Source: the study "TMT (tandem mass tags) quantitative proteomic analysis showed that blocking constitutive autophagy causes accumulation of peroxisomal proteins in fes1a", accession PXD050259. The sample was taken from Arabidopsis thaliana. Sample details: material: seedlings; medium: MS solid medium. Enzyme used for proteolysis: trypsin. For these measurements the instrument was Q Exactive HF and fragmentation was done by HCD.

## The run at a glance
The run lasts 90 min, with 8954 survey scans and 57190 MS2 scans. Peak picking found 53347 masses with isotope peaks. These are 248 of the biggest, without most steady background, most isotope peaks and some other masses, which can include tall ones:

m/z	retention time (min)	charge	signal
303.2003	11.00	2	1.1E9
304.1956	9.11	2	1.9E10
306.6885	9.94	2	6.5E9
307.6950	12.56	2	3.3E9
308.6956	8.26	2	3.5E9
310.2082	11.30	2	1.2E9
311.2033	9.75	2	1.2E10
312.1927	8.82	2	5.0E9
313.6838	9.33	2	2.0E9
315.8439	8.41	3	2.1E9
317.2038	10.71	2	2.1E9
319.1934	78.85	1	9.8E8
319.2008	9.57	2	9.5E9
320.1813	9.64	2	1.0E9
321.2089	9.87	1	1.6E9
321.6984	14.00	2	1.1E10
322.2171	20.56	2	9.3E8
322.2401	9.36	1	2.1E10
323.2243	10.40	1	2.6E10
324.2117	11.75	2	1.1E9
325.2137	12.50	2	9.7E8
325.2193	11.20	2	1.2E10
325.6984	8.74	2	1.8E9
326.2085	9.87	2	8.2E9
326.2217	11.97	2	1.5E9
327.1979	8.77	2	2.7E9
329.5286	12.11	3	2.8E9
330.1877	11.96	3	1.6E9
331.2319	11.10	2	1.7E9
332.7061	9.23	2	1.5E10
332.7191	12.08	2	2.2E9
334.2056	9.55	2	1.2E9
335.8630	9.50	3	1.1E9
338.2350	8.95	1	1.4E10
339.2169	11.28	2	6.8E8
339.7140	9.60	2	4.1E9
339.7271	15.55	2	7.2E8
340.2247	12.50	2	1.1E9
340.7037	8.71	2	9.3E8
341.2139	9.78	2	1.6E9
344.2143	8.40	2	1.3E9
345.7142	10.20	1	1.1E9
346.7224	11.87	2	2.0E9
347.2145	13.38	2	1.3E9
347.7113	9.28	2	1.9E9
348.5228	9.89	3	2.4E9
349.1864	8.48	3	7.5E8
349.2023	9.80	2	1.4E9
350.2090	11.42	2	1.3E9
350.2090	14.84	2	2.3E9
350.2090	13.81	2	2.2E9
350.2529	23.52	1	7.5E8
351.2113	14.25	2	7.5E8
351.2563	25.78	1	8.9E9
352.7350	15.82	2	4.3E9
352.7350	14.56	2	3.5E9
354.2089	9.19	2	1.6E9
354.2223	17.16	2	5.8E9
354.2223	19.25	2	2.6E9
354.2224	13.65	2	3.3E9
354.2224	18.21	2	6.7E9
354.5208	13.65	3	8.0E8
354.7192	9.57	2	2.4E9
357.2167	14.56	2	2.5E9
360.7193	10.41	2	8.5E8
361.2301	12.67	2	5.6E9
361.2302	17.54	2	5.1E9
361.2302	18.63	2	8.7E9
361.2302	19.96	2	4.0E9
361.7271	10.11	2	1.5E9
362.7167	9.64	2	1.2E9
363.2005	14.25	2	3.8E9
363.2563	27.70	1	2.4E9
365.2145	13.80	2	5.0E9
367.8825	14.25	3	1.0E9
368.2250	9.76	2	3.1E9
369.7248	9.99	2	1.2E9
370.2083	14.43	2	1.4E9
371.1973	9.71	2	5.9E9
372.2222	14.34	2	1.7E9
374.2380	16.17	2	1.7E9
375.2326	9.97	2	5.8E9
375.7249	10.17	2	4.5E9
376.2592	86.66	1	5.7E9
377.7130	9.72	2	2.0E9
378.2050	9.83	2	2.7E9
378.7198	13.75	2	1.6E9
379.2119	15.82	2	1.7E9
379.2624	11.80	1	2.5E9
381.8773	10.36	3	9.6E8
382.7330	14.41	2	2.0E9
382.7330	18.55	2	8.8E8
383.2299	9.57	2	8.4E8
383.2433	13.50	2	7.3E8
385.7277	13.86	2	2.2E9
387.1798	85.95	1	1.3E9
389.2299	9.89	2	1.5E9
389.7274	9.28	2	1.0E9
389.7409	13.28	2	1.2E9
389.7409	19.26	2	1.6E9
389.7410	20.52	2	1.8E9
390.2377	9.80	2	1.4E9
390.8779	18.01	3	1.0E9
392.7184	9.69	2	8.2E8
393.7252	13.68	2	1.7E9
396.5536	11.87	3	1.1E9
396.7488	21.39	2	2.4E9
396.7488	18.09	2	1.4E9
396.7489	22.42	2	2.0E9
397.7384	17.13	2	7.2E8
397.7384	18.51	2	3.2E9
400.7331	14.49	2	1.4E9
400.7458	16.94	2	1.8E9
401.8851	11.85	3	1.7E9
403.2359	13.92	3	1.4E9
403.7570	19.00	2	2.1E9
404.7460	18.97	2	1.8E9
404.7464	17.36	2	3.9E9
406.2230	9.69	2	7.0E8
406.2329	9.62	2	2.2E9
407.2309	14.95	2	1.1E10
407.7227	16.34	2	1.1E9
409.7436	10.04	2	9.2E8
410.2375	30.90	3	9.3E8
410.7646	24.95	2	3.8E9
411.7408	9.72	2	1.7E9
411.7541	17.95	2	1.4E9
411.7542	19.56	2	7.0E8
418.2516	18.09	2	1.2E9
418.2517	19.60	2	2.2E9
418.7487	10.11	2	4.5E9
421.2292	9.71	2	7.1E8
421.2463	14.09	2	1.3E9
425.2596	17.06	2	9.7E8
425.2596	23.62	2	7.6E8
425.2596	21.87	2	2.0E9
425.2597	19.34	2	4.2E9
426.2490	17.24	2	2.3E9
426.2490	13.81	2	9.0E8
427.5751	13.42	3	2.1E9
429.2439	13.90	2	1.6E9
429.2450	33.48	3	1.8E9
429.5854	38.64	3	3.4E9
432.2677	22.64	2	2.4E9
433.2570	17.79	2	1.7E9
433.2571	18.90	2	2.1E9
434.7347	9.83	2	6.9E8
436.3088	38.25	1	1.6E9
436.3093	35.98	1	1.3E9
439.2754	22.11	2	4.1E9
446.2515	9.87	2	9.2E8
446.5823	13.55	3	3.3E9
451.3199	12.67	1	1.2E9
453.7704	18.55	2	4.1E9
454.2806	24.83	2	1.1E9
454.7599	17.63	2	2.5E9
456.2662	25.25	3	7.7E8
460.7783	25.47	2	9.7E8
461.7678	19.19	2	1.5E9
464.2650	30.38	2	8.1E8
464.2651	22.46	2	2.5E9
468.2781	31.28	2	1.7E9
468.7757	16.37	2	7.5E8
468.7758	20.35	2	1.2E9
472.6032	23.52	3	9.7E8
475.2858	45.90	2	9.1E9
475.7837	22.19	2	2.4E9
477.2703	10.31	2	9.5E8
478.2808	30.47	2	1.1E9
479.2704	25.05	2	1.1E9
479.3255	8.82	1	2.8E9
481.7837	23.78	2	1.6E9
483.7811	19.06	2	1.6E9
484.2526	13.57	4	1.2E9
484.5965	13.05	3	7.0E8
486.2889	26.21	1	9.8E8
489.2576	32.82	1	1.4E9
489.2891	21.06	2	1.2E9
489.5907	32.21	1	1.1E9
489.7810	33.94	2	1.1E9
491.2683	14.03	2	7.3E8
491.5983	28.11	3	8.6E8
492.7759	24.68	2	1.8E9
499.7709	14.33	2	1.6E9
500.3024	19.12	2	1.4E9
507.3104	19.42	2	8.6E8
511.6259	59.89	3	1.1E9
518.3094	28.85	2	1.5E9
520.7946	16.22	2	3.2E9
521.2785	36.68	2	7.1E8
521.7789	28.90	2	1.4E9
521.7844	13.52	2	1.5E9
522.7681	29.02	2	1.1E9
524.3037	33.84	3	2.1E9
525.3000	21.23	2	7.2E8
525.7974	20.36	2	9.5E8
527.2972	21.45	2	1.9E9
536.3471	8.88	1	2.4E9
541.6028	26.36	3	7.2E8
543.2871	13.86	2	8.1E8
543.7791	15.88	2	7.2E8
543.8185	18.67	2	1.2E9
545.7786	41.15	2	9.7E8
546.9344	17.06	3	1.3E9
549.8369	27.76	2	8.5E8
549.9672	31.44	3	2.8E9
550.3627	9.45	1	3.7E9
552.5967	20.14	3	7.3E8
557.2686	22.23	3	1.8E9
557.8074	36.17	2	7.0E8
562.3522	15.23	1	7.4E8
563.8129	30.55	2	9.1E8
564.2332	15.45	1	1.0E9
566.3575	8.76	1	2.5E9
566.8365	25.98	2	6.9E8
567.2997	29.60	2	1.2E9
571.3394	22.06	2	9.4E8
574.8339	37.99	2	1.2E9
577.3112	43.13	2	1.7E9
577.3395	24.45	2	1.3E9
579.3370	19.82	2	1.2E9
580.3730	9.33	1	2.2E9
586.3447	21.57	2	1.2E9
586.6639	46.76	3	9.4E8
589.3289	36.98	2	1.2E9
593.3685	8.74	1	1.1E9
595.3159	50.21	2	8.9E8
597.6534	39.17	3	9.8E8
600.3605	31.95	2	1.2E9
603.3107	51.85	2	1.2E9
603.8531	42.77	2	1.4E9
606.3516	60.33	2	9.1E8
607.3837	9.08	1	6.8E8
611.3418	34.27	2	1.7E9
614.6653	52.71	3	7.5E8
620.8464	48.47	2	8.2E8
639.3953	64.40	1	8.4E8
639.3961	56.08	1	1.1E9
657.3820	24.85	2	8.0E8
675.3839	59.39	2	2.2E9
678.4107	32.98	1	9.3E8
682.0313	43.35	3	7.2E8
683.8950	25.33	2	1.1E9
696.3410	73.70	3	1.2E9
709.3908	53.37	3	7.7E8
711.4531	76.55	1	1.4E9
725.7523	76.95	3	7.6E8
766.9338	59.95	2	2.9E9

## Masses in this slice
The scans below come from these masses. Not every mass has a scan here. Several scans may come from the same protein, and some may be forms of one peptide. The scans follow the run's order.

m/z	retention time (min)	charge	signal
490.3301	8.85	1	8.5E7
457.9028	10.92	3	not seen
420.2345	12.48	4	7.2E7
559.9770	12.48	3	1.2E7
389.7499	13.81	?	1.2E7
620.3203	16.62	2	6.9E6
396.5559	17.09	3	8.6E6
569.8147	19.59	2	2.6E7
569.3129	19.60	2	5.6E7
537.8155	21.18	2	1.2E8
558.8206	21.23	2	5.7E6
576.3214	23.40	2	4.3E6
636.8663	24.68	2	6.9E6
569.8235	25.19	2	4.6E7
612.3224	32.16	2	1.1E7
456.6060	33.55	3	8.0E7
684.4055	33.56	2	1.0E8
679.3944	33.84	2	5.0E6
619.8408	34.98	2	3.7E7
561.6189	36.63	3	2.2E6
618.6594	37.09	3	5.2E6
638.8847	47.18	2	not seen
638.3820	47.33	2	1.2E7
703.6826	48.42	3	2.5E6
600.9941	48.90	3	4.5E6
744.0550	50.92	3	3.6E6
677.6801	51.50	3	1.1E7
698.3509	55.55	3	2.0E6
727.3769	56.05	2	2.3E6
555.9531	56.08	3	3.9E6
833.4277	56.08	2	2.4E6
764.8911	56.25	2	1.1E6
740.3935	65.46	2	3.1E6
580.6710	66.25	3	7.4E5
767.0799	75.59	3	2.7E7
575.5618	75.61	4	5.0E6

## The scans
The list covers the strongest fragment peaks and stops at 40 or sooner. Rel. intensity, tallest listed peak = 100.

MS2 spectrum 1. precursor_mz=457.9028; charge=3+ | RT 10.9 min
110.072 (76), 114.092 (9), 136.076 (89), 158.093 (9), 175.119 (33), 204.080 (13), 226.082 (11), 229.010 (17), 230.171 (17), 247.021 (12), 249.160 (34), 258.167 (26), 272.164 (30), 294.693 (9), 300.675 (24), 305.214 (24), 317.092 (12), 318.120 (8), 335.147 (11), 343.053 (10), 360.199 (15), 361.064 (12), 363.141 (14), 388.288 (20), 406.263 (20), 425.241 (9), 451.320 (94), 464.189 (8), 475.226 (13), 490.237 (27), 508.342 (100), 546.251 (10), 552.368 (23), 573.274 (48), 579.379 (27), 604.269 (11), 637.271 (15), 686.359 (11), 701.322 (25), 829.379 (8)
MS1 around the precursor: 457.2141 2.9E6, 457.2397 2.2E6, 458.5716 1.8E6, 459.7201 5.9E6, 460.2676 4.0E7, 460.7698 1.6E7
Possible peptides:
- (tmtpro)-THGAPEDANR [0.99]
Protein: Superoxide dismutase [Cu-Zn] 1 (CSD1, P24704)
Peak identities: 110.072: H immonium, 158.093: y1-NH3, 175.119: y1, 272.164: b2^2, 300.675: b3^2, 305.214: whole tag, 360.199: y3, 406.263: b1, 475.226: y4, 604.269: y5, 701.322: y6, 829.379: y8

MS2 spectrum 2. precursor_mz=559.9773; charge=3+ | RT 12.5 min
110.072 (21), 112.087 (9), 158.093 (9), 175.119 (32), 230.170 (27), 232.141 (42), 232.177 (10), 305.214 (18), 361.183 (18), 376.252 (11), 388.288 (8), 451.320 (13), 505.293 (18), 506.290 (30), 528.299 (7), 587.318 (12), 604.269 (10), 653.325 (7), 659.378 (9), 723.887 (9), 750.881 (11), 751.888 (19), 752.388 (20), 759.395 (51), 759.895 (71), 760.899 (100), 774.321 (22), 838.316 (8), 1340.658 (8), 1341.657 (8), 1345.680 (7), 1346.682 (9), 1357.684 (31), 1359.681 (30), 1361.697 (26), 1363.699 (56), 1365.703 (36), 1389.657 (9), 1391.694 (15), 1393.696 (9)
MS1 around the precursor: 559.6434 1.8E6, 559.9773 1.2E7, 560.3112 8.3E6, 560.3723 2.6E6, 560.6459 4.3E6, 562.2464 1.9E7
Possible peptides:
- (tmtpro)-AEHK(tmtpro)NEEGR [0.99]
Protein: hypothetical protein (AXX17_At3g09720, A0A384KII4)
Peak identities: 110.072: H immonium, 112.087: R-NH3 immonium, 158.093: y1-NH3, 175.119: y1, 232.141: y2, 305.214: whole tag, 361.183: y3, 376.252: b1, 505.293: b2, 587.318: y7^2, 604.269: y5, 659.378: b6^2

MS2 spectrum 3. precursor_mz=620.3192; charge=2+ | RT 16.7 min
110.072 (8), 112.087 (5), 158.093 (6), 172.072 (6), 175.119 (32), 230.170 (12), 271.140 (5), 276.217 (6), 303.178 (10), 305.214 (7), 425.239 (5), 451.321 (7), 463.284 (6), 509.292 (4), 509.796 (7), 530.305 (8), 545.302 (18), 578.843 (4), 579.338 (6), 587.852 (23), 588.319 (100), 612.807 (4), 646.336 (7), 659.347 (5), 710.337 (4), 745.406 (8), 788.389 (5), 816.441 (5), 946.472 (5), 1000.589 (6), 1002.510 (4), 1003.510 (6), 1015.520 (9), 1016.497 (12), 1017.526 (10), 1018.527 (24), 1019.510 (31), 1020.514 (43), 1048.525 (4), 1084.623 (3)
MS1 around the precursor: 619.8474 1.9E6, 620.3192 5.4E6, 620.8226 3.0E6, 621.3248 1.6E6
Possible peptides:
- (tmtpro)-M(ox)EEVAQGR [0.90]
Protein: Serine protease SPPA, chloroplastic (SPPA, Q9C9C0)
Peak identities: 112.087: R-NH3 immonium, 158.093: y1-NH3, 175.119: y1, 305.214: whole tag, 530.305: y5, 588.319: prec-CH4SO^2, 646.336: b3-CH4SO, 659.347: y6, 710.337: b3, 745.406: b4-CH4SO, 788.389: y7, 816.441: b5-CH4SO

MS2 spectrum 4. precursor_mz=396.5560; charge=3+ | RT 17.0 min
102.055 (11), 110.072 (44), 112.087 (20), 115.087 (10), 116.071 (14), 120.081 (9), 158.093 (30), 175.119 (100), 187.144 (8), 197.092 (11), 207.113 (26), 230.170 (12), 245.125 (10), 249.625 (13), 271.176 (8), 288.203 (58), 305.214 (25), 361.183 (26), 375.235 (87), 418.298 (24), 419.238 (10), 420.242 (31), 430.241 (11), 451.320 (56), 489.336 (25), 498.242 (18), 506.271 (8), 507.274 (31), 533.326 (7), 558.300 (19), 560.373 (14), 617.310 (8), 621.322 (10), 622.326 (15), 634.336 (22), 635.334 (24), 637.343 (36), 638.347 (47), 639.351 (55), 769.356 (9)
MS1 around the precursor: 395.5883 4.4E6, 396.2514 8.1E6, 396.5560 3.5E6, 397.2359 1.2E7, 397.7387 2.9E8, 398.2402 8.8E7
Possible peptides:
- (tmtpro)-LAAEHGER isolated at M+1 [0.99]
Protein: UDP-glucose 4-epimerase 5 (UGE5, Q9SN58)
Peak identities: 102.055: E immonium, 110.072: H immonium, 112.087: R-NH3 immonium, 158.093: y1-NH3, 175.119: y1, 249.625: y4^2, 305.214: whole tag, 361.183: y3, 418.298: b1, 489.336: b2, 498.242: y4, 560.373: b3, 769.356: y7

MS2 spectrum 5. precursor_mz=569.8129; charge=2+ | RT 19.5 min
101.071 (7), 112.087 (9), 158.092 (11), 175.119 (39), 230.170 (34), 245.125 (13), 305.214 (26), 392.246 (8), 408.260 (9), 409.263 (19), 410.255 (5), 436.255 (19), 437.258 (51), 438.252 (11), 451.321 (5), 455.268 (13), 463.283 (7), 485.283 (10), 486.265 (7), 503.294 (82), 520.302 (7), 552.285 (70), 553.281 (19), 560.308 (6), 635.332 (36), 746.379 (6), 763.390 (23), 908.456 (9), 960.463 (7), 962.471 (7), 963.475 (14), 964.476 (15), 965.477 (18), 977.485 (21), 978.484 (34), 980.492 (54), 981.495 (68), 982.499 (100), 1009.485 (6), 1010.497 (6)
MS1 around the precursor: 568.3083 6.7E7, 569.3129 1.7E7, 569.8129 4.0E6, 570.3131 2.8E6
Possible peptides:
- (tmtpro)-SAGDQLSR isolated at M+1 [0.99]
Protein: Serine protease SPPA, chloroplastic (SPPA, Q9C9C0)
Peak identities: 101.071: Q immonium, 112.087: R-NH3 immonium, 158.092: y1-NH3, 175.119: y1, 245.125: y2-NH3, 305.214: whole tag, 392.246: b1, 463.283: b2, 485.283: y4-H2O, 486.265: y4-NH3, 503.294: y4, 520.302: b3, 560.308: prec-H2O^2, 635.332: b4, 746.379: y7, 763.390: b5

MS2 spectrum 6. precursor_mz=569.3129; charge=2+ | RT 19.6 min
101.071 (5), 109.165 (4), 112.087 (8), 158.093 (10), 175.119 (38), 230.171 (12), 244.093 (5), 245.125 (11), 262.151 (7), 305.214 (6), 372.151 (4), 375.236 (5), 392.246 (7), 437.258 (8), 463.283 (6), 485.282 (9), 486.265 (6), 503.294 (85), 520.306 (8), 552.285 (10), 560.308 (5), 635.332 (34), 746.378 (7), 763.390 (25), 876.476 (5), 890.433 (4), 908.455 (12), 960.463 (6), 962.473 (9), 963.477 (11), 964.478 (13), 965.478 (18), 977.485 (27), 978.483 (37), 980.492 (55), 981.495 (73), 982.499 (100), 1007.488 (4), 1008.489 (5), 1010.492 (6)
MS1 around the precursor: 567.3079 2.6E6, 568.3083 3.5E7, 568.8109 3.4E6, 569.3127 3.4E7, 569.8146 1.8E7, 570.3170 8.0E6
Possible peptides:
- (tmtpro)-SAGDQLSR [0.99]
Protein: Serine protease SPPA, chloroplastic (SPPA, Q9C9C0)
Peak identities: 101.071: Q immonium, 112.087: R-NH3 immonium, 158.093: y1-NH3, 175.119: y1, 244.093: int. AGD, 245.125: y2-NH3, 262.151: y2, 305.214: whole tag, 372.151: int. AGDQ, 375.236: y3, 392.246: b1, 463.283: b2, 485.282: y4-H2O, 486.265: y4-NH3, 503.294: y4, 520.306: b3, 560.308: prec-H2O^2, 635.332: b4, 746.378: y7, 763.390: b5, 876.476: b6

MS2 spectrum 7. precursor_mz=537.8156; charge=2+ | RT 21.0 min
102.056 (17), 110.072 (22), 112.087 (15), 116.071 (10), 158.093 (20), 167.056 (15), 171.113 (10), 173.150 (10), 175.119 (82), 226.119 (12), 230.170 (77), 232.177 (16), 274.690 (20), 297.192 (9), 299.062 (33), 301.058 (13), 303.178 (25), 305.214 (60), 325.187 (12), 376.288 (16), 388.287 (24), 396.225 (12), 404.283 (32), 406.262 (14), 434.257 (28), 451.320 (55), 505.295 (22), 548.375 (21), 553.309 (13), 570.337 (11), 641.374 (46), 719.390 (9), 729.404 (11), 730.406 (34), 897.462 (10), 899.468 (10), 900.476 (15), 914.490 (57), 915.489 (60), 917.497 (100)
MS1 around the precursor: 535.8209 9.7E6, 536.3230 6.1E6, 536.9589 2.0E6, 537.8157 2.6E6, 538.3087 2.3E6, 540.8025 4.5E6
Possible peptides:
- (tmtpro)-EAPAGVAR [0.98]
Protein: hypothetical protein (AXX17_At3g09720, A0A384KII4)
Peak identities: 102.056: E immonium, 112.087: R-NH3 immonium, 158.093: y1-NH3, 175.119: y1, 226.119: int. PAG, 305.214: whole tag, 325.187: int. PAGV, 396.225: int. PAGVA, 406.262: a1, 434.257: b1, 505.295: b2, 553.309: y6-NH3, 570.337: y6, 641.374: y7, 730.406: b5

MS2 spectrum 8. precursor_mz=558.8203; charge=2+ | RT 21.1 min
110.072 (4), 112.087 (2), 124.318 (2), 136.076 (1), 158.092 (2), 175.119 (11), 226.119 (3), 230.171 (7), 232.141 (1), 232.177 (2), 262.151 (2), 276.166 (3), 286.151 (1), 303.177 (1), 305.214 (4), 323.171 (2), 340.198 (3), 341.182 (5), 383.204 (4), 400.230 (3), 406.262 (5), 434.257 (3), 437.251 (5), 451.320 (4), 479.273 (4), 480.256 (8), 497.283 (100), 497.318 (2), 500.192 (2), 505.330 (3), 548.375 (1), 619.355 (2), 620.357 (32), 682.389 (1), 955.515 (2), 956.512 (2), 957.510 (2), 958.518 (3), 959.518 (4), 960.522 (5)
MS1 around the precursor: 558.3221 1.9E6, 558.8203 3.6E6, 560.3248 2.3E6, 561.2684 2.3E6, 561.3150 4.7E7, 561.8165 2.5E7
Possible peptides:
- (tmtpro)-TVDPPQR [0.99]
Protein: Transcription factor Pur-alpha 1 (PURA1, Q9SKZ1)
Peak identities: 112.087: R-NH3 immonium, 158.092: y1-NH3, 175.119: y1, 226.119: int. PQ, 286.151: y2-NH3, 303.177: y2, 305.214: whole tag, 323.171: int. PPQ, 383.204: y3-NH3, 400.230: y3, 406.262: b1, 479.273: y4-H2O, 480.256: y4-NH3, 497.283: y4, 505.330: b2, 620.357: b3

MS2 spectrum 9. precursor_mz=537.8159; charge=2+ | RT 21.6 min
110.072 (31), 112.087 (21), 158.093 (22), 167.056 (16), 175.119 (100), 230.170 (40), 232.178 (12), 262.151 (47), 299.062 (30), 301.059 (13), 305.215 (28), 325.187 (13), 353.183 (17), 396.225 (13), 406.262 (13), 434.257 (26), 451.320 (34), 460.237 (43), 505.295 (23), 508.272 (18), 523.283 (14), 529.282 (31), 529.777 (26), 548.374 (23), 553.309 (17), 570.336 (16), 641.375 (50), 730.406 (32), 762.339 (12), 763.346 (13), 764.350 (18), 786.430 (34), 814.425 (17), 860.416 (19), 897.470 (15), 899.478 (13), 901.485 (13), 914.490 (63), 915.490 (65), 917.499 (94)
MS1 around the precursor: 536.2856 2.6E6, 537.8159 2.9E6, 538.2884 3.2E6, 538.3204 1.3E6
The same precursor as scan 7. Shared peaks include that scan's b1, b2, b5, y1, y6 and y7.
Possible peptides:
- (tmtpro)-EAPAGVAR [0.98]
Protein: hypothetical protein (AXX17_At3g09720, A0A384KII4)
Peak identities: 112.087: R-NH3 immonium, 158.093: y1-NH3, 175.119: y1, 305.215: whole tag, 325.187: int. PAGV, 396.225: int. PAGVA, 406.262: a1, 434.257: b1, 505.295: b2, 553.309: y6-NH3, 570.336: y6, 641.375: y7, 730.406: b5

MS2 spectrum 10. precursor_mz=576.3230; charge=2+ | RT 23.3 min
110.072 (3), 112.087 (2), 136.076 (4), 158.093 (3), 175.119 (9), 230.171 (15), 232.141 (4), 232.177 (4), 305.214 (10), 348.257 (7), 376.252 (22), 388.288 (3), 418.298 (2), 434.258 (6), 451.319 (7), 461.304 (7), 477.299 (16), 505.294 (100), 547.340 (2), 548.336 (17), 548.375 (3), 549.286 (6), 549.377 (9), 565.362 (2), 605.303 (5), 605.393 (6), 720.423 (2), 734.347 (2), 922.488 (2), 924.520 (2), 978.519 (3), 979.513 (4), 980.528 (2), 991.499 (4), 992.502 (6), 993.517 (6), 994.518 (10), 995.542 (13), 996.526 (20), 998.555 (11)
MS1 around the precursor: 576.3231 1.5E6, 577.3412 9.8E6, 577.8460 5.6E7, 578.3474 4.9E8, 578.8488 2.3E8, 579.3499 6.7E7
Possible peptides:
- (tmtpro)-LEAGNTSR [0.60]
- (tmtpro)-IEEAMVR [0.30]
Protein: Dipeptidyl peptidase IV-like protein (MOP9.8, Q9FNF6), if the peptide is right
Peak identities (top candidate): 112.087: R-NH3 immonium, 158.093: y1-NH3, 175.119: y1, 305.214: whole tag, 418.298: b1, 547.340: b2, 605.303: y6, 734.347: y7

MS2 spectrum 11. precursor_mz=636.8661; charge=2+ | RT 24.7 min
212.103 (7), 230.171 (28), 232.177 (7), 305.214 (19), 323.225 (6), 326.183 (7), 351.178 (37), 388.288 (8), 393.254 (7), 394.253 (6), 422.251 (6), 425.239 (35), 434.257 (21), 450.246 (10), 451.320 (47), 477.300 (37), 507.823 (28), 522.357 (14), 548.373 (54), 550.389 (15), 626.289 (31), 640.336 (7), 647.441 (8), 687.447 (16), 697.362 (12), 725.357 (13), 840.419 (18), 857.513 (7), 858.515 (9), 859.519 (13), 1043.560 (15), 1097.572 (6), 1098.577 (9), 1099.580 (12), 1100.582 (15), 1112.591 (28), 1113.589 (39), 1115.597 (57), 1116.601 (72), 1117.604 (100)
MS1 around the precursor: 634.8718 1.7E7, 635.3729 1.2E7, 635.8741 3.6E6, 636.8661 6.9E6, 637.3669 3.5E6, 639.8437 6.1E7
Possible peptides:
- (ac)-SEPNRVPK(tmtpro) [0.75]
Protein: GATA zinc finger protein (At3g52610, A0A5S9XKC1), if the peptide is right
Peak identities: 305.214: whole tag, 451.320: y1, 507.823: y6^2, 548.373: y2, 626.289: b5, 647.441: y3, 697.362: a6, 725.357: b6

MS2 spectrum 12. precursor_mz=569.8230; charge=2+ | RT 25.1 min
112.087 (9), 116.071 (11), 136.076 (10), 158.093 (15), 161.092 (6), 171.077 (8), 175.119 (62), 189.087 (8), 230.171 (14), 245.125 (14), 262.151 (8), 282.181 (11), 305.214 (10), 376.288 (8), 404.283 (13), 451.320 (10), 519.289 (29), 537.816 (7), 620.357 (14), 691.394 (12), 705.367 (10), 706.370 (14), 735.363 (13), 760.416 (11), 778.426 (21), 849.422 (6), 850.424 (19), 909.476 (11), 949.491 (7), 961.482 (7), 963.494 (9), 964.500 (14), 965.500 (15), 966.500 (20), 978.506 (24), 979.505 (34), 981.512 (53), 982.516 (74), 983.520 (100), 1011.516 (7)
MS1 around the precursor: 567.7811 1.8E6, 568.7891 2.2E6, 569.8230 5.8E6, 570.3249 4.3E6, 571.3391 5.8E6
Possible peptides:
- (tmtpro)-VSEASVSR [0.99]
Protein: Transcription factor Pur-alpha 1 (PURA1, Q9SKZ1)
Peak identities: 112.087: R-NH3 immonium, 158.093: y1-NH3, 175.119: y1, 245.125: y2-NH3, 262.151: y2, 305.214: whole tag, 376.288: a1, 404.283: b1, 519.289: y5, 620.357: b3, 691.394: b4, 735.363: y7, 760.416: b5-H2O, 778.426: b5

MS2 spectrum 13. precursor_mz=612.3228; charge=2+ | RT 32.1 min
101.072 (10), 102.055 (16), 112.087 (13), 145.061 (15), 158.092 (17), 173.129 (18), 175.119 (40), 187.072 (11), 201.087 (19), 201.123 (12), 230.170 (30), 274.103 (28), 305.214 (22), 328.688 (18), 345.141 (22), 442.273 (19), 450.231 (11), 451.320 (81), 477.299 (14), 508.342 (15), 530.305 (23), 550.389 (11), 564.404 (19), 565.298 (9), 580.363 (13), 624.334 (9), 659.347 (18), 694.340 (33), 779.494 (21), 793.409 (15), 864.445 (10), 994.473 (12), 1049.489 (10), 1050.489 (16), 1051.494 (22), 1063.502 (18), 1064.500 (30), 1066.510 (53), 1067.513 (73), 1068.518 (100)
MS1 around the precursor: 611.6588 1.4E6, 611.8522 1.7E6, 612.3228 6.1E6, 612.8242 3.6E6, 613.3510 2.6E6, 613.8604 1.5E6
Relative to scan 3, the neutral mass is about 15.99 Da lighter. Recurring here: scan 3's y1, y5 and y6. Moved by the same mass: that scan's b3 to 694.340.
Possible peptides:
- (tmtpro)-MEEVAQGR [0.99]
Protein: Serine protease SPPA, chloroplastic (SPPA, Q9C9C0)
Peak identities: 101.072: Q immonium, 102.055: E immonium, 112.087: R-NH3 immonium, 158.092: y1-NH3, 175.119: y1, 305.214: whole tag, 530.305: y5, 565.298: b2, 659.347: y6, 694.340: b3, 793.409: b4, 864.445: b5

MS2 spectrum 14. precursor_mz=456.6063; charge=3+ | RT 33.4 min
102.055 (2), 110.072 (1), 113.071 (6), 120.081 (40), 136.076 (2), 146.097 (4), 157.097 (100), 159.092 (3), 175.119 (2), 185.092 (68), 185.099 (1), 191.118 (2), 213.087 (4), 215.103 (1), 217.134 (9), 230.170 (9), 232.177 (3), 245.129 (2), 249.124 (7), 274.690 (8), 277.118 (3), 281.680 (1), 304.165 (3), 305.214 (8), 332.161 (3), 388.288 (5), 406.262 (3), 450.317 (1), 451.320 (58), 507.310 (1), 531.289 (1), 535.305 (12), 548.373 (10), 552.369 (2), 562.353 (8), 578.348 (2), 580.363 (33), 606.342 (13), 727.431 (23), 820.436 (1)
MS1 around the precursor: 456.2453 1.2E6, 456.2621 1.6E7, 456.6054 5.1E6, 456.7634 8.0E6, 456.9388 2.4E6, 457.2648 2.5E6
Possible peptides:
- (tmtpro)-TEAVDPK(tmtpro) [0.95]
Protein: Chlorophyll a-b binding protein CP29.2, chloroplastic (LHCB4.2, Q9XF88)
Peak identities: 102.055: E immonium, 274.690: y2^2, 305.214: whole tag, 406.262: b1, 451.320: y1, 507.310: a2, 535.305: b2, 548.373: y2, 578.348: a3, 606.342: b3, 820.436: b5

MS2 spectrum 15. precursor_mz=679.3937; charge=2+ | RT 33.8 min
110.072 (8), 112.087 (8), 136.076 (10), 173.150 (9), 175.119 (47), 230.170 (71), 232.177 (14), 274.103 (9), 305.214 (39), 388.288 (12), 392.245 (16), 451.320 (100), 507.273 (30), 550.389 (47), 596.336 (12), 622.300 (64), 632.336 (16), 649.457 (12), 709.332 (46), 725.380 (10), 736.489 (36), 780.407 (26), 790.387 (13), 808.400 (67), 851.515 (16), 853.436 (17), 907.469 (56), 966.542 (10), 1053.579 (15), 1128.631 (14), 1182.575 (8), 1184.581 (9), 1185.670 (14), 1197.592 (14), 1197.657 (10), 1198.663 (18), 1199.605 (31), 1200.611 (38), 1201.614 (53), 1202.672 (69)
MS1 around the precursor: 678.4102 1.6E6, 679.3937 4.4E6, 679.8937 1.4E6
Possible peptides:
- (tmtpro)-SDDSVVK(tmtpro) [0.99]
Protein: O-fucosyltransferase family protein (AN1_LOCUS7477, A0A654ERU4)
Peak identities: 305.214: whole tag, 392.245: b1, 451.320: y1, 507.273: b2, 550.389: y2, 622.300: b3, 649.457: y3, 709.332: b4, 736.489: y4, 780.407: a5, 790.387: b5-H2O, 808.400: b5, 851.515: y5, 907.469: b6, 966.542: y6

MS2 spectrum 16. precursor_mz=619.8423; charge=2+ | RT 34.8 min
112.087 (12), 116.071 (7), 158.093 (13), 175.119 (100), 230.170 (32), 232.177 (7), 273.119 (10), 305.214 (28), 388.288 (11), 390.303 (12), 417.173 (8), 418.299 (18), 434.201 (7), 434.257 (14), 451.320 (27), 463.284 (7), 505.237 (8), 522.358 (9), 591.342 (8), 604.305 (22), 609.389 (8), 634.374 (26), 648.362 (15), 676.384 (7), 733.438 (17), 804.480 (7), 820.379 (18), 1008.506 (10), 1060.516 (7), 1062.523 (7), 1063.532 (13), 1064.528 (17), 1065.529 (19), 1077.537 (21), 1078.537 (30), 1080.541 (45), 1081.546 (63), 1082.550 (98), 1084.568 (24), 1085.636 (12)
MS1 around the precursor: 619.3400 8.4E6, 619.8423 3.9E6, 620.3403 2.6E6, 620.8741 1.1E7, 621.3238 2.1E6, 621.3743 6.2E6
Possible peptides:
- (tmtpro)-ISEVAGSDR isolated at M+1 [0.99]
Protein: Transcription factor Pur-alpha 1 (PURA1, Q9SKZ1)
Peak identities: 112.087: R-NH3 immonium, 158.093: y1-NH3, 175.119: y1, 273.119: y2-NH3, 305.214: whole tag, 390.303: a1, 417.173: y4-NH3, 418.299: b1, 434.201: y4, 505.237: y5, 604.305: y6, 634.374: b3, 733.438: b4, 804.480: b5, 820.379: y8

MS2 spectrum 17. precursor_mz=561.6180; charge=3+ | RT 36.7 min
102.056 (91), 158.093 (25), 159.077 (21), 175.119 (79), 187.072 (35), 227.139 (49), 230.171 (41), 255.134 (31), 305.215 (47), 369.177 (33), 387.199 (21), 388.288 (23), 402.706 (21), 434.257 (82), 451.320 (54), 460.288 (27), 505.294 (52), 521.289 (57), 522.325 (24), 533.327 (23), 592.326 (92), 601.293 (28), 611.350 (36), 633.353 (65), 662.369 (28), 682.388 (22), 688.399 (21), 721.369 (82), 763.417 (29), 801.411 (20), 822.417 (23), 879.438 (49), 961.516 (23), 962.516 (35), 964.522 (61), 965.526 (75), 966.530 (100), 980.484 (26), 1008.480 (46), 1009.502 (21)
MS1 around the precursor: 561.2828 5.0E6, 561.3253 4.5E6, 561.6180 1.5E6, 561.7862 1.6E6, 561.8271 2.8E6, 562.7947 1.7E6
Possible peptides:
- (tmtpro)-EAQPSSIVDEM(ox)R isolated at M+1 [0.50]
Protein: Eukaryotic translation initiation factor 6-2 (EIF6-2, Q9M060), if the peptide is right
Peak identities: 102.056: E immonium, 158.093: y1-NH3, 175.119: y1, 305.215: whole tag, 387.199: y3-CH4SO, 434.257: b1, 505.294: b2, 601.293: y5-CH4SO, 633.353: b3, 801.411: y7-CH4SO

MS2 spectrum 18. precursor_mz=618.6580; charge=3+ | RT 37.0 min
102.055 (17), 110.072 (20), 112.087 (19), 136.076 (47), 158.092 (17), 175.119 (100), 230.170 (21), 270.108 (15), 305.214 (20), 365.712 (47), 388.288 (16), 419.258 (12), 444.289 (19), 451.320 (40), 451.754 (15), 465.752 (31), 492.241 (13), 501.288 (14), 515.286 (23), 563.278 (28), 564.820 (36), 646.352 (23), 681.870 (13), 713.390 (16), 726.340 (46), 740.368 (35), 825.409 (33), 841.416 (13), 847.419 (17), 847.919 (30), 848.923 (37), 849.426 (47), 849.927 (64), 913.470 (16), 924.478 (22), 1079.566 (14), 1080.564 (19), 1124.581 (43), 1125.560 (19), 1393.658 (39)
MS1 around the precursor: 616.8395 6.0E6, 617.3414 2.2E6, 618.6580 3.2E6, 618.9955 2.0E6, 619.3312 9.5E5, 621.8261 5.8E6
Possible peptides:
- (tmtpro)-RPGDAEVVYASTER [0.99]
Protein: UDP-glucose 4-epimerase 5 (UGE5, Q9SN58)
Peak identities: 102.055: E immonium, 112.087: R-NH3 immonium, 136.076: Y immonium, 158.092: y1-NH3, 175.119: y1, 270.108: int. PGD, 305.214: whole tag, 365.712: b4^2, 465.752: b6^2, 492.241: y4, 515.286: b7^2, 563.278: y5, 564.820: b8^2, 646.352: b9^2, 681.870: b10^2, 713.390: b4-NH3, 726.340: y6, 825.409: y7, 913.470: b6-NH3, 924.478: y8, 1393.658: y13

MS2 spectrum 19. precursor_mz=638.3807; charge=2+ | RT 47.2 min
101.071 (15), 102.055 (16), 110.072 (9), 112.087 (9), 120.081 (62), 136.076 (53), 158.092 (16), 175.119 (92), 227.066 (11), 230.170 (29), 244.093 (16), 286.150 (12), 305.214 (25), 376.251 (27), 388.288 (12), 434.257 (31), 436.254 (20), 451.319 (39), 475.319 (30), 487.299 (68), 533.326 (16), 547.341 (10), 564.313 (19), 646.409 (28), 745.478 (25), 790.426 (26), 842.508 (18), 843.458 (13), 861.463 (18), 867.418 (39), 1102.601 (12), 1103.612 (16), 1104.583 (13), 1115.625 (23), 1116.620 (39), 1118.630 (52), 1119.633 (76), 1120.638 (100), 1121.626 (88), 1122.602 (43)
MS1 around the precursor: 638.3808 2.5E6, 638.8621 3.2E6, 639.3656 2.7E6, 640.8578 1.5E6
Possible peptides:
- (tmtpro)-EVLVVQER [0.98]
Protein: Nudix hydrolase 7 (NUDT7, Q9SU14)
Peak identities: 101.071: Q immonium, 102.055: E immonium, 112.087: R-NH3 immonium, 158.092: y1-NH3, 175.119: y1, 286.150: y2-H2O, 305.214: whole tag, 434.257: b1, 533.326: b2, 646.409: b3, 745.478: b4, 842.508: y7
Looks chimeric with: (tmtpro)-EIQDALQR, charge 2, m/z 638.86; its peaks: 487.299: y4, 547.341: b2, 790.426: b4, 861.463: b5, 1102.601: b7

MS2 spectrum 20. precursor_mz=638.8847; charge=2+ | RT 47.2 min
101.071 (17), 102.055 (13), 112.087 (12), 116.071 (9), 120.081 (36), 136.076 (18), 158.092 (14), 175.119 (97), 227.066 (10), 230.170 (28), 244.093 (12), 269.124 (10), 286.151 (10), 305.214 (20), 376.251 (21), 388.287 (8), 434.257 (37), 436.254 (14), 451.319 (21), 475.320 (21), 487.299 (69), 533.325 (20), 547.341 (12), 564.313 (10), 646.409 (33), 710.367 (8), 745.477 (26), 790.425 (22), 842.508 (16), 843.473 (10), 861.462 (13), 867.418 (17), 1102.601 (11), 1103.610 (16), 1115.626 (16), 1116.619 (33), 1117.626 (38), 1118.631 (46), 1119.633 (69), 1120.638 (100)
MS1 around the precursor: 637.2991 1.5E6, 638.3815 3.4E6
Possible peptides:
- (tmtpro)-EVLVVQER isolated at M+1 [0.98]
Protein: Nudix hydrolase 7 (NUDT7, Q9SU14)
Peak identities: 101.071: Q immonium, 102.055: E immonium, 112.087: R-NH3 immonium, 158.092: y1-NH3, 175.119: y1, 286.151: y2-H2O, 305.214: whole tag, 434.257: b1, 533.325: b2, 646.409: b3, 745.477: b4, 842.508: y7

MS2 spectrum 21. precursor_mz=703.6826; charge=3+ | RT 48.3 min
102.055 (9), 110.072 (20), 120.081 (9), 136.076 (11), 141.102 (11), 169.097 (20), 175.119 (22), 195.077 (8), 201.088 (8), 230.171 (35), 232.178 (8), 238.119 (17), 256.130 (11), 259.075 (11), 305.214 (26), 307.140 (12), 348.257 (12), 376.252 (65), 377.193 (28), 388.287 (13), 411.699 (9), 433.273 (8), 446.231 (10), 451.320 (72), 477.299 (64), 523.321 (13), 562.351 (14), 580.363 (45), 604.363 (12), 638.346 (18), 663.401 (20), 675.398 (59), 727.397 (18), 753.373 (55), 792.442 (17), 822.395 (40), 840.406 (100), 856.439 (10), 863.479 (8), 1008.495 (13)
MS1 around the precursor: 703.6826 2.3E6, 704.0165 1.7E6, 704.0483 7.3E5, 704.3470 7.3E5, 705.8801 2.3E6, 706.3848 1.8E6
Possible peptides:
- (tmtpro)-AFDDSPASSAEM(ox)EK(tmtpro) [0.99]
Protein: Serine protease SPPA, chloroplastic (SPPA, Q9C9C0)
Peak identities: 102.055: E immonium, 120.081: F immonium, 141.102: int. PA-CO, 169.097: int. PA, 201.088: int. AE, 238.119: int. SPA-H2O, 256.130: int. SPA, 305.214: whole tag, 348.257: a1, 376.252: b1, 451.320: y1, 523.321: b2, 562.351: y2-H2O, 580.363: y2, 638.346: b3, 663.401: y3-CH4SO, 727.397: y3, 753.373: b4, 792.442: y4-CH4SO, 822.395: b5-H2O, 840.406: b5, 856.439: y4, 863.479: y5-CH4SO, 1008.495: b7

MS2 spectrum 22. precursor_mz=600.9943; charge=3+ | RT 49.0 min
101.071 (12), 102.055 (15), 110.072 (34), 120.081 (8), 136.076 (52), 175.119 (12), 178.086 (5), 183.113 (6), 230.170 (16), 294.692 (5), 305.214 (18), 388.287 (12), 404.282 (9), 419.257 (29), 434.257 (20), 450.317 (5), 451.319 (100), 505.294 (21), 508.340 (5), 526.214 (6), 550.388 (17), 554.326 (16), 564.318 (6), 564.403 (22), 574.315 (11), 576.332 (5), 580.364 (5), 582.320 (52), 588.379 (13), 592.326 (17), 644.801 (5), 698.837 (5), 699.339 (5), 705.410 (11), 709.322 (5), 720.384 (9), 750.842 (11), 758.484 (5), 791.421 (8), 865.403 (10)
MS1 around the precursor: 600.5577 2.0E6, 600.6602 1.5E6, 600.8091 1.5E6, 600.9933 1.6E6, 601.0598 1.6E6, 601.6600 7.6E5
Possible peptides:
- (tmtpro)-VC(cam)EGDAESVVK(tmtpro) [0.99]
Protein: O-fucosyltransferase family protein (AN1_LOCUS7477, A0A654ERU4)
Peak identities: 102.055: E immonium, 305.214: whole tag, 404.282: b1, 451.319: y1, 550.388: y2, 564.318: b2, 865.403: b5
Looks chimeric with: (tmtpro)-EASQAYEEYHEAVHK(tmtpro), charge 4, m/z 600.56; its peaks: 505.294: b2, 588.379: y2, 592.326: b3, 720.384: b4, 758.484: y4, 791.421: b5

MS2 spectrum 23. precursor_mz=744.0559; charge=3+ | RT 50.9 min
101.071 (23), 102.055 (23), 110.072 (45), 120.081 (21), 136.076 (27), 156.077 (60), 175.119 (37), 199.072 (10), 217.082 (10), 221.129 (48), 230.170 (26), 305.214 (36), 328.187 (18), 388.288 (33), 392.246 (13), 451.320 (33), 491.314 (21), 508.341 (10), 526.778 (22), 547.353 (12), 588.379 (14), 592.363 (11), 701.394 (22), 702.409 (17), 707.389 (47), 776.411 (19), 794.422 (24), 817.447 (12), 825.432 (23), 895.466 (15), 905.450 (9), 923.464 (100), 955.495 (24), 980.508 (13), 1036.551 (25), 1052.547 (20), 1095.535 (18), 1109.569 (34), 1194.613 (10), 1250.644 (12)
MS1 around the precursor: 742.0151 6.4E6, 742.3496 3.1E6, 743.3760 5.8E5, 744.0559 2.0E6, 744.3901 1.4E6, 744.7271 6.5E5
Possible peptides:
- (tmtpro)-SVTDSEIVDYDNK(tmtpro)H [0.99]
Protein: PH domain-containing protein (At5g05710, A0A654FYT3)
Peak identities: 102.055: E immonium, 110.072: H immonium, 136.076: Y immonium, 156.077: y1, 199.072: int. TD-H2O, 217.082: int. TD, 305.214: whole tag, 328.187: int. IVD, 392.246: b1, 491.314: b2, 547.353: int. NK(tmtpro), 588.379: y2, 592.363: b3, 707.389: b4, 776.411: b5-H2O, 794.422: b5, 817.447: y4, 895.466: a6, 905.450: b6-H2O, 923.464: b6, 980.508: y5, 1036.551: b7, 1095.535: y6, 1194.613: y7, 1250.644: b9

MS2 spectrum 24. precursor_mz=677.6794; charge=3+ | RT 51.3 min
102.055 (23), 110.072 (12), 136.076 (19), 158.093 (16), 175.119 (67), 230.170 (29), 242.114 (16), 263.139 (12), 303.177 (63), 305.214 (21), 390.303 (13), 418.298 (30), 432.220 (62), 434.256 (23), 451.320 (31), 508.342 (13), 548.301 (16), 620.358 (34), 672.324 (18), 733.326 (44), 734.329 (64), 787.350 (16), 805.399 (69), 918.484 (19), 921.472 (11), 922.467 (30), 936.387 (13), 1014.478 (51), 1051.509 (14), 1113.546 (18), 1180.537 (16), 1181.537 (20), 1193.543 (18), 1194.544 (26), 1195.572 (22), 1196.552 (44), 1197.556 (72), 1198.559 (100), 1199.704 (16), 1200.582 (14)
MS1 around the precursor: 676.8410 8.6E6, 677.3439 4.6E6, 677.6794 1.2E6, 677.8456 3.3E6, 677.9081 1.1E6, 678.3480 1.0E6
Possible peptides:
- (tmtpro)-EGGQELVGGLDC(cam)TVHR [0.99]
Protein: Probable pyridoxal 5'-phosphate synthase subunit PDX2 (PDX2, Q8LAD0)
Peak identities: 102.055: E immonium, 110.072: H immonium, 158.093: y1-NH3, 175.119: y1, 305.214: whole tag, 434.256: b1, 548.301: b3, 672.324: y5, 787.350: y6, 805.399: b5, 918.484: b6, 1014.478: y9, 1113.546: y10

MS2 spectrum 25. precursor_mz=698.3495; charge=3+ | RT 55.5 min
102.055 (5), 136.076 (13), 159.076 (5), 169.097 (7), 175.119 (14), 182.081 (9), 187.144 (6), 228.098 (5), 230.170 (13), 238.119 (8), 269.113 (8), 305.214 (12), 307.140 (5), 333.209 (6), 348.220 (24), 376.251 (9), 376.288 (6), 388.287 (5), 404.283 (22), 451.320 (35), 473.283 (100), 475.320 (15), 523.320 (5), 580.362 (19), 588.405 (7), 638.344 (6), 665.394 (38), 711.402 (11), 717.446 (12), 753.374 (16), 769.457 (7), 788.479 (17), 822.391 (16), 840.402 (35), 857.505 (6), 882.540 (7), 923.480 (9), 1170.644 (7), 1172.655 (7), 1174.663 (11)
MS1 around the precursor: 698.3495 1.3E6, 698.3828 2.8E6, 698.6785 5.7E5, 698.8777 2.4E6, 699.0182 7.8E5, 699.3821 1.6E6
Relative to scan 21, the neutral mass is about 16.00 Da lighter. The peaks in common include scan 21's b1, b2, b3, b4, b5, y1 and y2. Moved by the same mass: scan 21's y3 to 711.402.
Possible peptides:
- (tmtpro)-AFDDSPASSAEMEK(tmtpro) [0.99]
Protein: Serine protease SPPA, chloroplastic (SPPA, Q9C9C0)
Peak identities: 102.055: E immonium, 305.214: whole tag, 376.251: b1, 451.320: y1, 523.320: b2, 580.362: y2, 638.344: b3, 711.402: y3, 753.374: b4, 822.391: b5-H2O, 840.402: b5

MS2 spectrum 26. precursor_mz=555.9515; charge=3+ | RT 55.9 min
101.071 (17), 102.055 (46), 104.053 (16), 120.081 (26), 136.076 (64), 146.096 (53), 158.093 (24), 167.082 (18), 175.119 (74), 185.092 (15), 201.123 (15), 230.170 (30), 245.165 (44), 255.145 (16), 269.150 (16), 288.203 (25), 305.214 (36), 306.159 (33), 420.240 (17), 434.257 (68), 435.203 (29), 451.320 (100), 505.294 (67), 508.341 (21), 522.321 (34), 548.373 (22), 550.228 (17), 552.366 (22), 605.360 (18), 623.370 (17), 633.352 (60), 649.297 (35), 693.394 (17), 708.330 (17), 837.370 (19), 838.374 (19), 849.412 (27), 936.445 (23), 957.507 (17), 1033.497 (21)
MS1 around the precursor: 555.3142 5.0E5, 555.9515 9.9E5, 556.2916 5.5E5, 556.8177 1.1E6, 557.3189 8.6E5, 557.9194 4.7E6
Possible peptides:
- (tmtpro)-EAQPSSIVDEMR [0.99]
Protein: Eukaryotic translation initiation factor 6-2 (EIF6-2, Q9M060)
Peak identities: 101.071: Q immonium, 102.055: E immonium, 104.053: M immonium, 158.093: y1-NH3, 167.082: int. PS-H2O, 175.119: y1, 185.092: int. PS, 201.123: int. SI, 305.214: whole tag, 306.159: y2, 434.257: b1, 435.203: y3, 505.294: b2, 550.228: y4, 605.360: a3, 633.352: b3, 649.297: y5, 849.412: y7, 936.445: y8, 1033.497: y9

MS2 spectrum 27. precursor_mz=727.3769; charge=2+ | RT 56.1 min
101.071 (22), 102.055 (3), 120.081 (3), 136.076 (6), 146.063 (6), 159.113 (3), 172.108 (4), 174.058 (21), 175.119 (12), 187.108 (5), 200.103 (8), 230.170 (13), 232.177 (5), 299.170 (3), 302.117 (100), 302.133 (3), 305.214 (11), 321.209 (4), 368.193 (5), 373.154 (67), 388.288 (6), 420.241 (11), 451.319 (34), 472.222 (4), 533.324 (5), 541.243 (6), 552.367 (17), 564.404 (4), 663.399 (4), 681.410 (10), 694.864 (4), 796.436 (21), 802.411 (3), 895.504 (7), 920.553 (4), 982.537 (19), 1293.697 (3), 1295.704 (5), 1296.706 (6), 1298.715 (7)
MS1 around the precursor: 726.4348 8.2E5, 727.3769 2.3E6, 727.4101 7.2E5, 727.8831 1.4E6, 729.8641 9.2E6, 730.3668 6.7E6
Possible peptides:
- (ac)-MQAVSVDETK(tmtpro) [0.99]
Protein: hypothetical protein (AXX17_At3g09720, A0A384KII4)
Peak identities: 101.071: Q immonium, 102.055: E immonium, 146.063: a1, 159.113: int. VS-CO, 172.108: int. QA-CO, 174.058: b1, 187.108: int. VS, 200.103: int. QA, 299.170: int. QAV, 302.117: b2, 302.133: int. SVD, 305.214: whole tag, 373.154: b3, 451.319: y1, 472.222: b4, 541.243: b5-H2O, 552.367: y2, 663.399: y3-H2O, 681.410: y3, 796.436: y4, 895.504: y5, 982.537: y6

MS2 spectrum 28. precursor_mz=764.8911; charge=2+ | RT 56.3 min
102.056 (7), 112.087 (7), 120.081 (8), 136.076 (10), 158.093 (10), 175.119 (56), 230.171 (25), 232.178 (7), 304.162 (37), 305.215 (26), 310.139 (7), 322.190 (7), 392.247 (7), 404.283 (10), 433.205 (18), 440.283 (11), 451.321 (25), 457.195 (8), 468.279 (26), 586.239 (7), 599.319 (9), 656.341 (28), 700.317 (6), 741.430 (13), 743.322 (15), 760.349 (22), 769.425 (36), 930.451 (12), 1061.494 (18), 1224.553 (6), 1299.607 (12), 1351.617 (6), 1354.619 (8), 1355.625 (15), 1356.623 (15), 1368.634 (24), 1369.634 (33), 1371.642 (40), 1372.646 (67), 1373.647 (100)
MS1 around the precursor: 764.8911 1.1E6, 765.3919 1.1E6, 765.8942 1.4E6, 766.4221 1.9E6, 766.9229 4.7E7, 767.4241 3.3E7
Possible peptides:
- (tmtpro)-YMGLPTEEER [0.90]
Protein: Dipeptidyl peptidase IV-like protein (MOP9.8, Q9FNF6)
Peak identities: 102.056: E immonium, 112.087: R-NH3 immonium, 136.076: Y immonium, 158.093: y1-NH3, 175.119: y1, 304.162: y2, 305.215: whole tag, 433.205: y3, 440.283: a1, 457.195: int. PTEE, 468.279: b1, 586.239: int. PTEEE, 599.319: b2, 656.341: b3, 741.430: a4, 743.322: y6-NH3, 760.349: y6, 769.425: b4, 930.451: y8, 1061.494: y9

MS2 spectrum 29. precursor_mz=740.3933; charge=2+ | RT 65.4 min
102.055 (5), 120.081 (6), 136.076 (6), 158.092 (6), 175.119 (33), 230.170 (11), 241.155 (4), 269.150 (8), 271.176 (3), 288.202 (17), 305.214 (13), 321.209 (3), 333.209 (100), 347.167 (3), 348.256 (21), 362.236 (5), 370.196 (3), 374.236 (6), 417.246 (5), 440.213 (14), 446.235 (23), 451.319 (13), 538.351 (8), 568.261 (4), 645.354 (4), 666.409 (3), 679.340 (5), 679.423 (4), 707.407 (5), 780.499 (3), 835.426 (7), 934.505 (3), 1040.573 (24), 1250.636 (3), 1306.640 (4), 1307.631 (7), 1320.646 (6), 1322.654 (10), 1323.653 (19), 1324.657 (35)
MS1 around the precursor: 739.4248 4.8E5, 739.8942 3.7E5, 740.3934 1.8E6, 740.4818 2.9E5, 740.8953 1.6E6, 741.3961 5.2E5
Possible peptides:
- (tmtpro)-GWTGEVEELR [0.99]
Protein: DPP6 N-terminal domain-like protein (C24_LOCUS2217, A0A5S9VGT3)
Peak identities: 102.055: E immonium, 158.092: y1-NH3, 175.119: y1, 271.176: y2-NH3, 288.202: y2, 305.214: whole tag, 362.236: b1, 417.246: y3, 645.354: y5, 835.426: b5

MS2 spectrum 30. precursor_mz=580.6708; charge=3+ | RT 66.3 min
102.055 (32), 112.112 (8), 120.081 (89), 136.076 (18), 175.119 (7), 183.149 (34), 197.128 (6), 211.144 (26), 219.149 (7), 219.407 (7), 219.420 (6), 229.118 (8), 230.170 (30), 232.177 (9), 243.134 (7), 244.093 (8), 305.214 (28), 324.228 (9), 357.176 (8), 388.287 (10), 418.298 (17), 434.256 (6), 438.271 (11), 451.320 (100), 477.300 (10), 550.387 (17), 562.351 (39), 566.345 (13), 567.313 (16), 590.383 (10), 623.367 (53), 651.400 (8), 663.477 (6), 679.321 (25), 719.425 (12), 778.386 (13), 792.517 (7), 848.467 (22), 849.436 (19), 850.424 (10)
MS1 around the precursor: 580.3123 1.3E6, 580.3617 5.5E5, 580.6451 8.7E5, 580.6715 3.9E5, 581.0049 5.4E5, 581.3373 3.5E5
Possible peptides:
- (tmtpro)-SGDDVAVELVK(tmtpro) [0.99]
Protein: hypothetical protein (AXX17_At3g09720, A0A384KII4)
Peak identities: 102.055: E immonium, 305.214: whole tag, 451.320: y1, 550.387: y2, 663.477: y3, 679.321: b4, 778.386: b5, 792.517: y4, 849.436: b6

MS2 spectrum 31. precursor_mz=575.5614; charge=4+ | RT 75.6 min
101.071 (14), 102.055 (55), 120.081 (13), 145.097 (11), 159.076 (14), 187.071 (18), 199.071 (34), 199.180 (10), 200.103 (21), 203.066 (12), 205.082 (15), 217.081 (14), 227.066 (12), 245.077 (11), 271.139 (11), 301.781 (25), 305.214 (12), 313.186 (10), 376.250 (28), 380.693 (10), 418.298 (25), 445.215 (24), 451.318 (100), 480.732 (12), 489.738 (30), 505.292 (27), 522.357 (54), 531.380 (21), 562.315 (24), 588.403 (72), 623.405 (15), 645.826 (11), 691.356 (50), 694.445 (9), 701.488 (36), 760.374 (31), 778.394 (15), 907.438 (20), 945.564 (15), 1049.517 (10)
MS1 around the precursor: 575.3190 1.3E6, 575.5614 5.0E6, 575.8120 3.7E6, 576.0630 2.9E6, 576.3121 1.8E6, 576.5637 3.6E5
Possible peptides:
- (tmtpro)-AEGESEAAQLISDATAK(tmtpro) [0.99]
Protein: Prohibitin-3, mitochondrial (PHB3, O04331) (or a close relative)
Peak identities: 101.071: Q immonium, 102.055: E immonium, 159.076: int. EG-CO, 187.071: int. EG, 199.071: int. ES-H2O, 200.103: int. AQ, 203.066: int. SD, 217.081: int. ES, 271.139: int. AAQ, 305.214: whole tag, 313.186: int. AQL, 376.250: b1, 451.318: y1, 505.292: b2, 522.357: y2, 562.315: b3, 623.405: y3, 691.356: b4, 694.445: y4, 760.374: b5-H2O, 778.394: b5, 907.438: b6, 1049.517: b8

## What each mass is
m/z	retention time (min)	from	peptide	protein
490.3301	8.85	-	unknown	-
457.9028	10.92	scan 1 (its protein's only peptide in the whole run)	(tmtpro)-THGAPEDANR	CSD1 (rests on one peptide)
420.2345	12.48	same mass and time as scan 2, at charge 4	(tmtpro)-AEHK(tmtpro)NEEGR	hypothetical protein (A0A384KII4)
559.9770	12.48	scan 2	(tmtpro)-AEHK(tmtpro)NEEGR	hypothetical protein (A0A384KII4)
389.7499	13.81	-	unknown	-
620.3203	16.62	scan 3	(tmtpro)-M(ox)EEVAQGR	SPPA
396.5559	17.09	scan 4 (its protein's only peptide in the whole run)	(tmtpro)-LAAEHGER isolated at M+1	UGE5 (rests on one peptide)
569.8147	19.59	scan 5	(tmtpro)-SAGDQLSR isolated at M+1	SPPA
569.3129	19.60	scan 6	(tmtpro)-SAGDQLSR	SPPA
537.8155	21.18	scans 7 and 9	(tmtpro)-EAPAGVAR	hypothetical protein (A0A384KII4)
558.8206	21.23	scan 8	(tmtpro)-TVDPPQR	PURA1
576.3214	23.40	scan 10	(tmtpro)-LEAGNTSR (uncertain)	MOP9.8, if the peptide is right
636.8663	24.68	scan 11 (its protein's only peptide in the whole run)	(ac)-SEPNRVPK(tmtpro) (uncertain)	GATA zinc finger protein (A0A5S9XKC1), if the peptide is right (rests on one peptide)
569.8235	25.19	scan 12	(tmtpro)-VSEASVSR	PURA1
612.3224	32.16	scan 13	(tmtpro)-MEEVAQGR	SPPA
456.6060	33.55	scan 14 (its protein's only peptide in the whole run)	(tmtpro)-TEAVDPK(tmtpro)	LHCB4.2 (rests on one peptide)
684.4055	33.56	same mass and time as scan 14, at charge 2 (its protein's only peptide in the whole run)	(tmtpro)-TEAVDPK(tmtpro)	LHCB4.2 (rests on one peptide)
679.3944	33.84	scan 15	(tmtpro)-SDDSVVK(tmtpro)	O-fucosyltransferase family protein (A0A654ERU4)
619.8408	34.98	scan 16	(tmtpro)-ISEVAGSDR isolated at M+1	PURA1
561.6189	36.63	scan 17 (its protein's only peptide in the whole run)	(tmtpro)-EAQPSSIVDEM(ox)R isolated at M+1 (only a guess)	EIF6-2, if the peptide is right (rests on one peptide)
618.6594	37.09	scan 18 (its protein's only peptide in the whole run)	(tmtpro)-RPGDAEVVYASTER	UGE5 (rests on one peptide)
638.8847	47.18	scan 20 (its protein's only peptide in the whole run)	(tmtpro)-EVLVVQER isolated at M+1	NUDT7 (rests on one peptide)
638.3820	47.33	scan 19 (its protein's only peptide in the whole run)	(tmtpro)-EVLVVQER	NUDT7 (rests on one peptide)
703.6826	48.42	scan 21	(tmtpro)-AFDDSPASSAEM(ox)EK(tmtpro)	SPPA
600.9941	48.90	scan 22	(tmtpro)-VC(cam)EGDAESVVK(tmtpro)	O-fucosyltransferase family protein (A0A654ERU4)
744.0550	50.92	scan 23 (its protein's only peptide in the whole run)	(tmtpro)-SVTDSEIVDYDNK(tmtpro)H	PH domain-containing protein (A0A654FYT3) (rests on one peptide)
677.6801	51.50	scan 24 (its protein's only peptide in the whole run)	(tmtpro)-EGGQELVGGLDC(cam)TVHR	PDX2 (rests on one peptide)
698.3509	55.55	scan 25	(tmtpro)-AFDDSPASSAEMEK(tmtpro)	SPPA
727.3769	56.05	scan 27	(ac)-MQAVSVDETK(tmtpro)	hypothetical protein (A0A384KII4)
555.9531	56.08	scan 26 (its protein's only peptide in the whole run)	(tmtpro)-EAQPSSIVDEMR	EIF6-2 (rests on one peptide)
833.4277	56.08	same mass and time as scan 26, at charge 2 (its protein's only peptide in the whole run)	(tmtpro)-EAQPSSIVDEMR	EIF6-2 (rests on one peptide)
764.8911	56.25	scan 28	(tmtpro)-YMGLPTEEER	MOP9.8
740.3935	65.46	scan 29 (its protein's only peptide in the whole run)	(tmtpro)-GWTGEVEELR	DPP6 N-terminal domain-like protein (A0A5S9VGT3) (rests on one peptide)
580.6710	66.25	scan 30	(tmtpro)-SGDDVAVELVK(tmtpro)	hypothetical protein (A0A384KII4)
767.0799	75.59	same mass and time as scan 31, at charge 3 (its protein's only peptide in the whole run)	(tmtpro)-AEGESEAAQLISDATAK(tmtpro)	PHB3 (or a close relative) (rests on one peptide)
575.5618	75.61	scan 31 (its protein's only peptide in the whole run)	(tmtpro)-AEGESEAAQLISDATAK(tmtpro)	PHB3 (or a close relative) (rests on one peptide)

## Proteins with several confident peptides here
- Scans 2, 7, 9, 27 and 30: 4 peptides of hypothetical protein (AXX17_At3g09720, A0A384KII4). These scans cover residues 1-10, 17-25, 114-124 and 132-139 of its 149 residues.
- Scans 3, 5, 6, 13, 21 and 25: 3 peptides of Serine protease SPPA, chloroplastic (SPPA, Q9C9C0). These scans cover residues 60-73, 262-269 and 556-563 of its 677 residues.
- Scans 4 and 18: 2 peptides of UDP-glucose 4-epimerase 5 (UGE5, Q9SN58). These scans cover residues 50-57 and 298-311 of its 351 residues.
- Scans 8, 12 and 16: 3 peptides of Transcription factor Pur-alpha 1 (PURA1, Q9SKZ1). These scans cover residues 121-128, 244-252 and 290-296 of its 296 residues.
- Scans 15 and 22: 2 peptides of O-fucosyltransferase family protein (AN1_LOCUS7477, A0A654ERU4). These scans cover residues 74-80 and 394-404 of its 568 residues.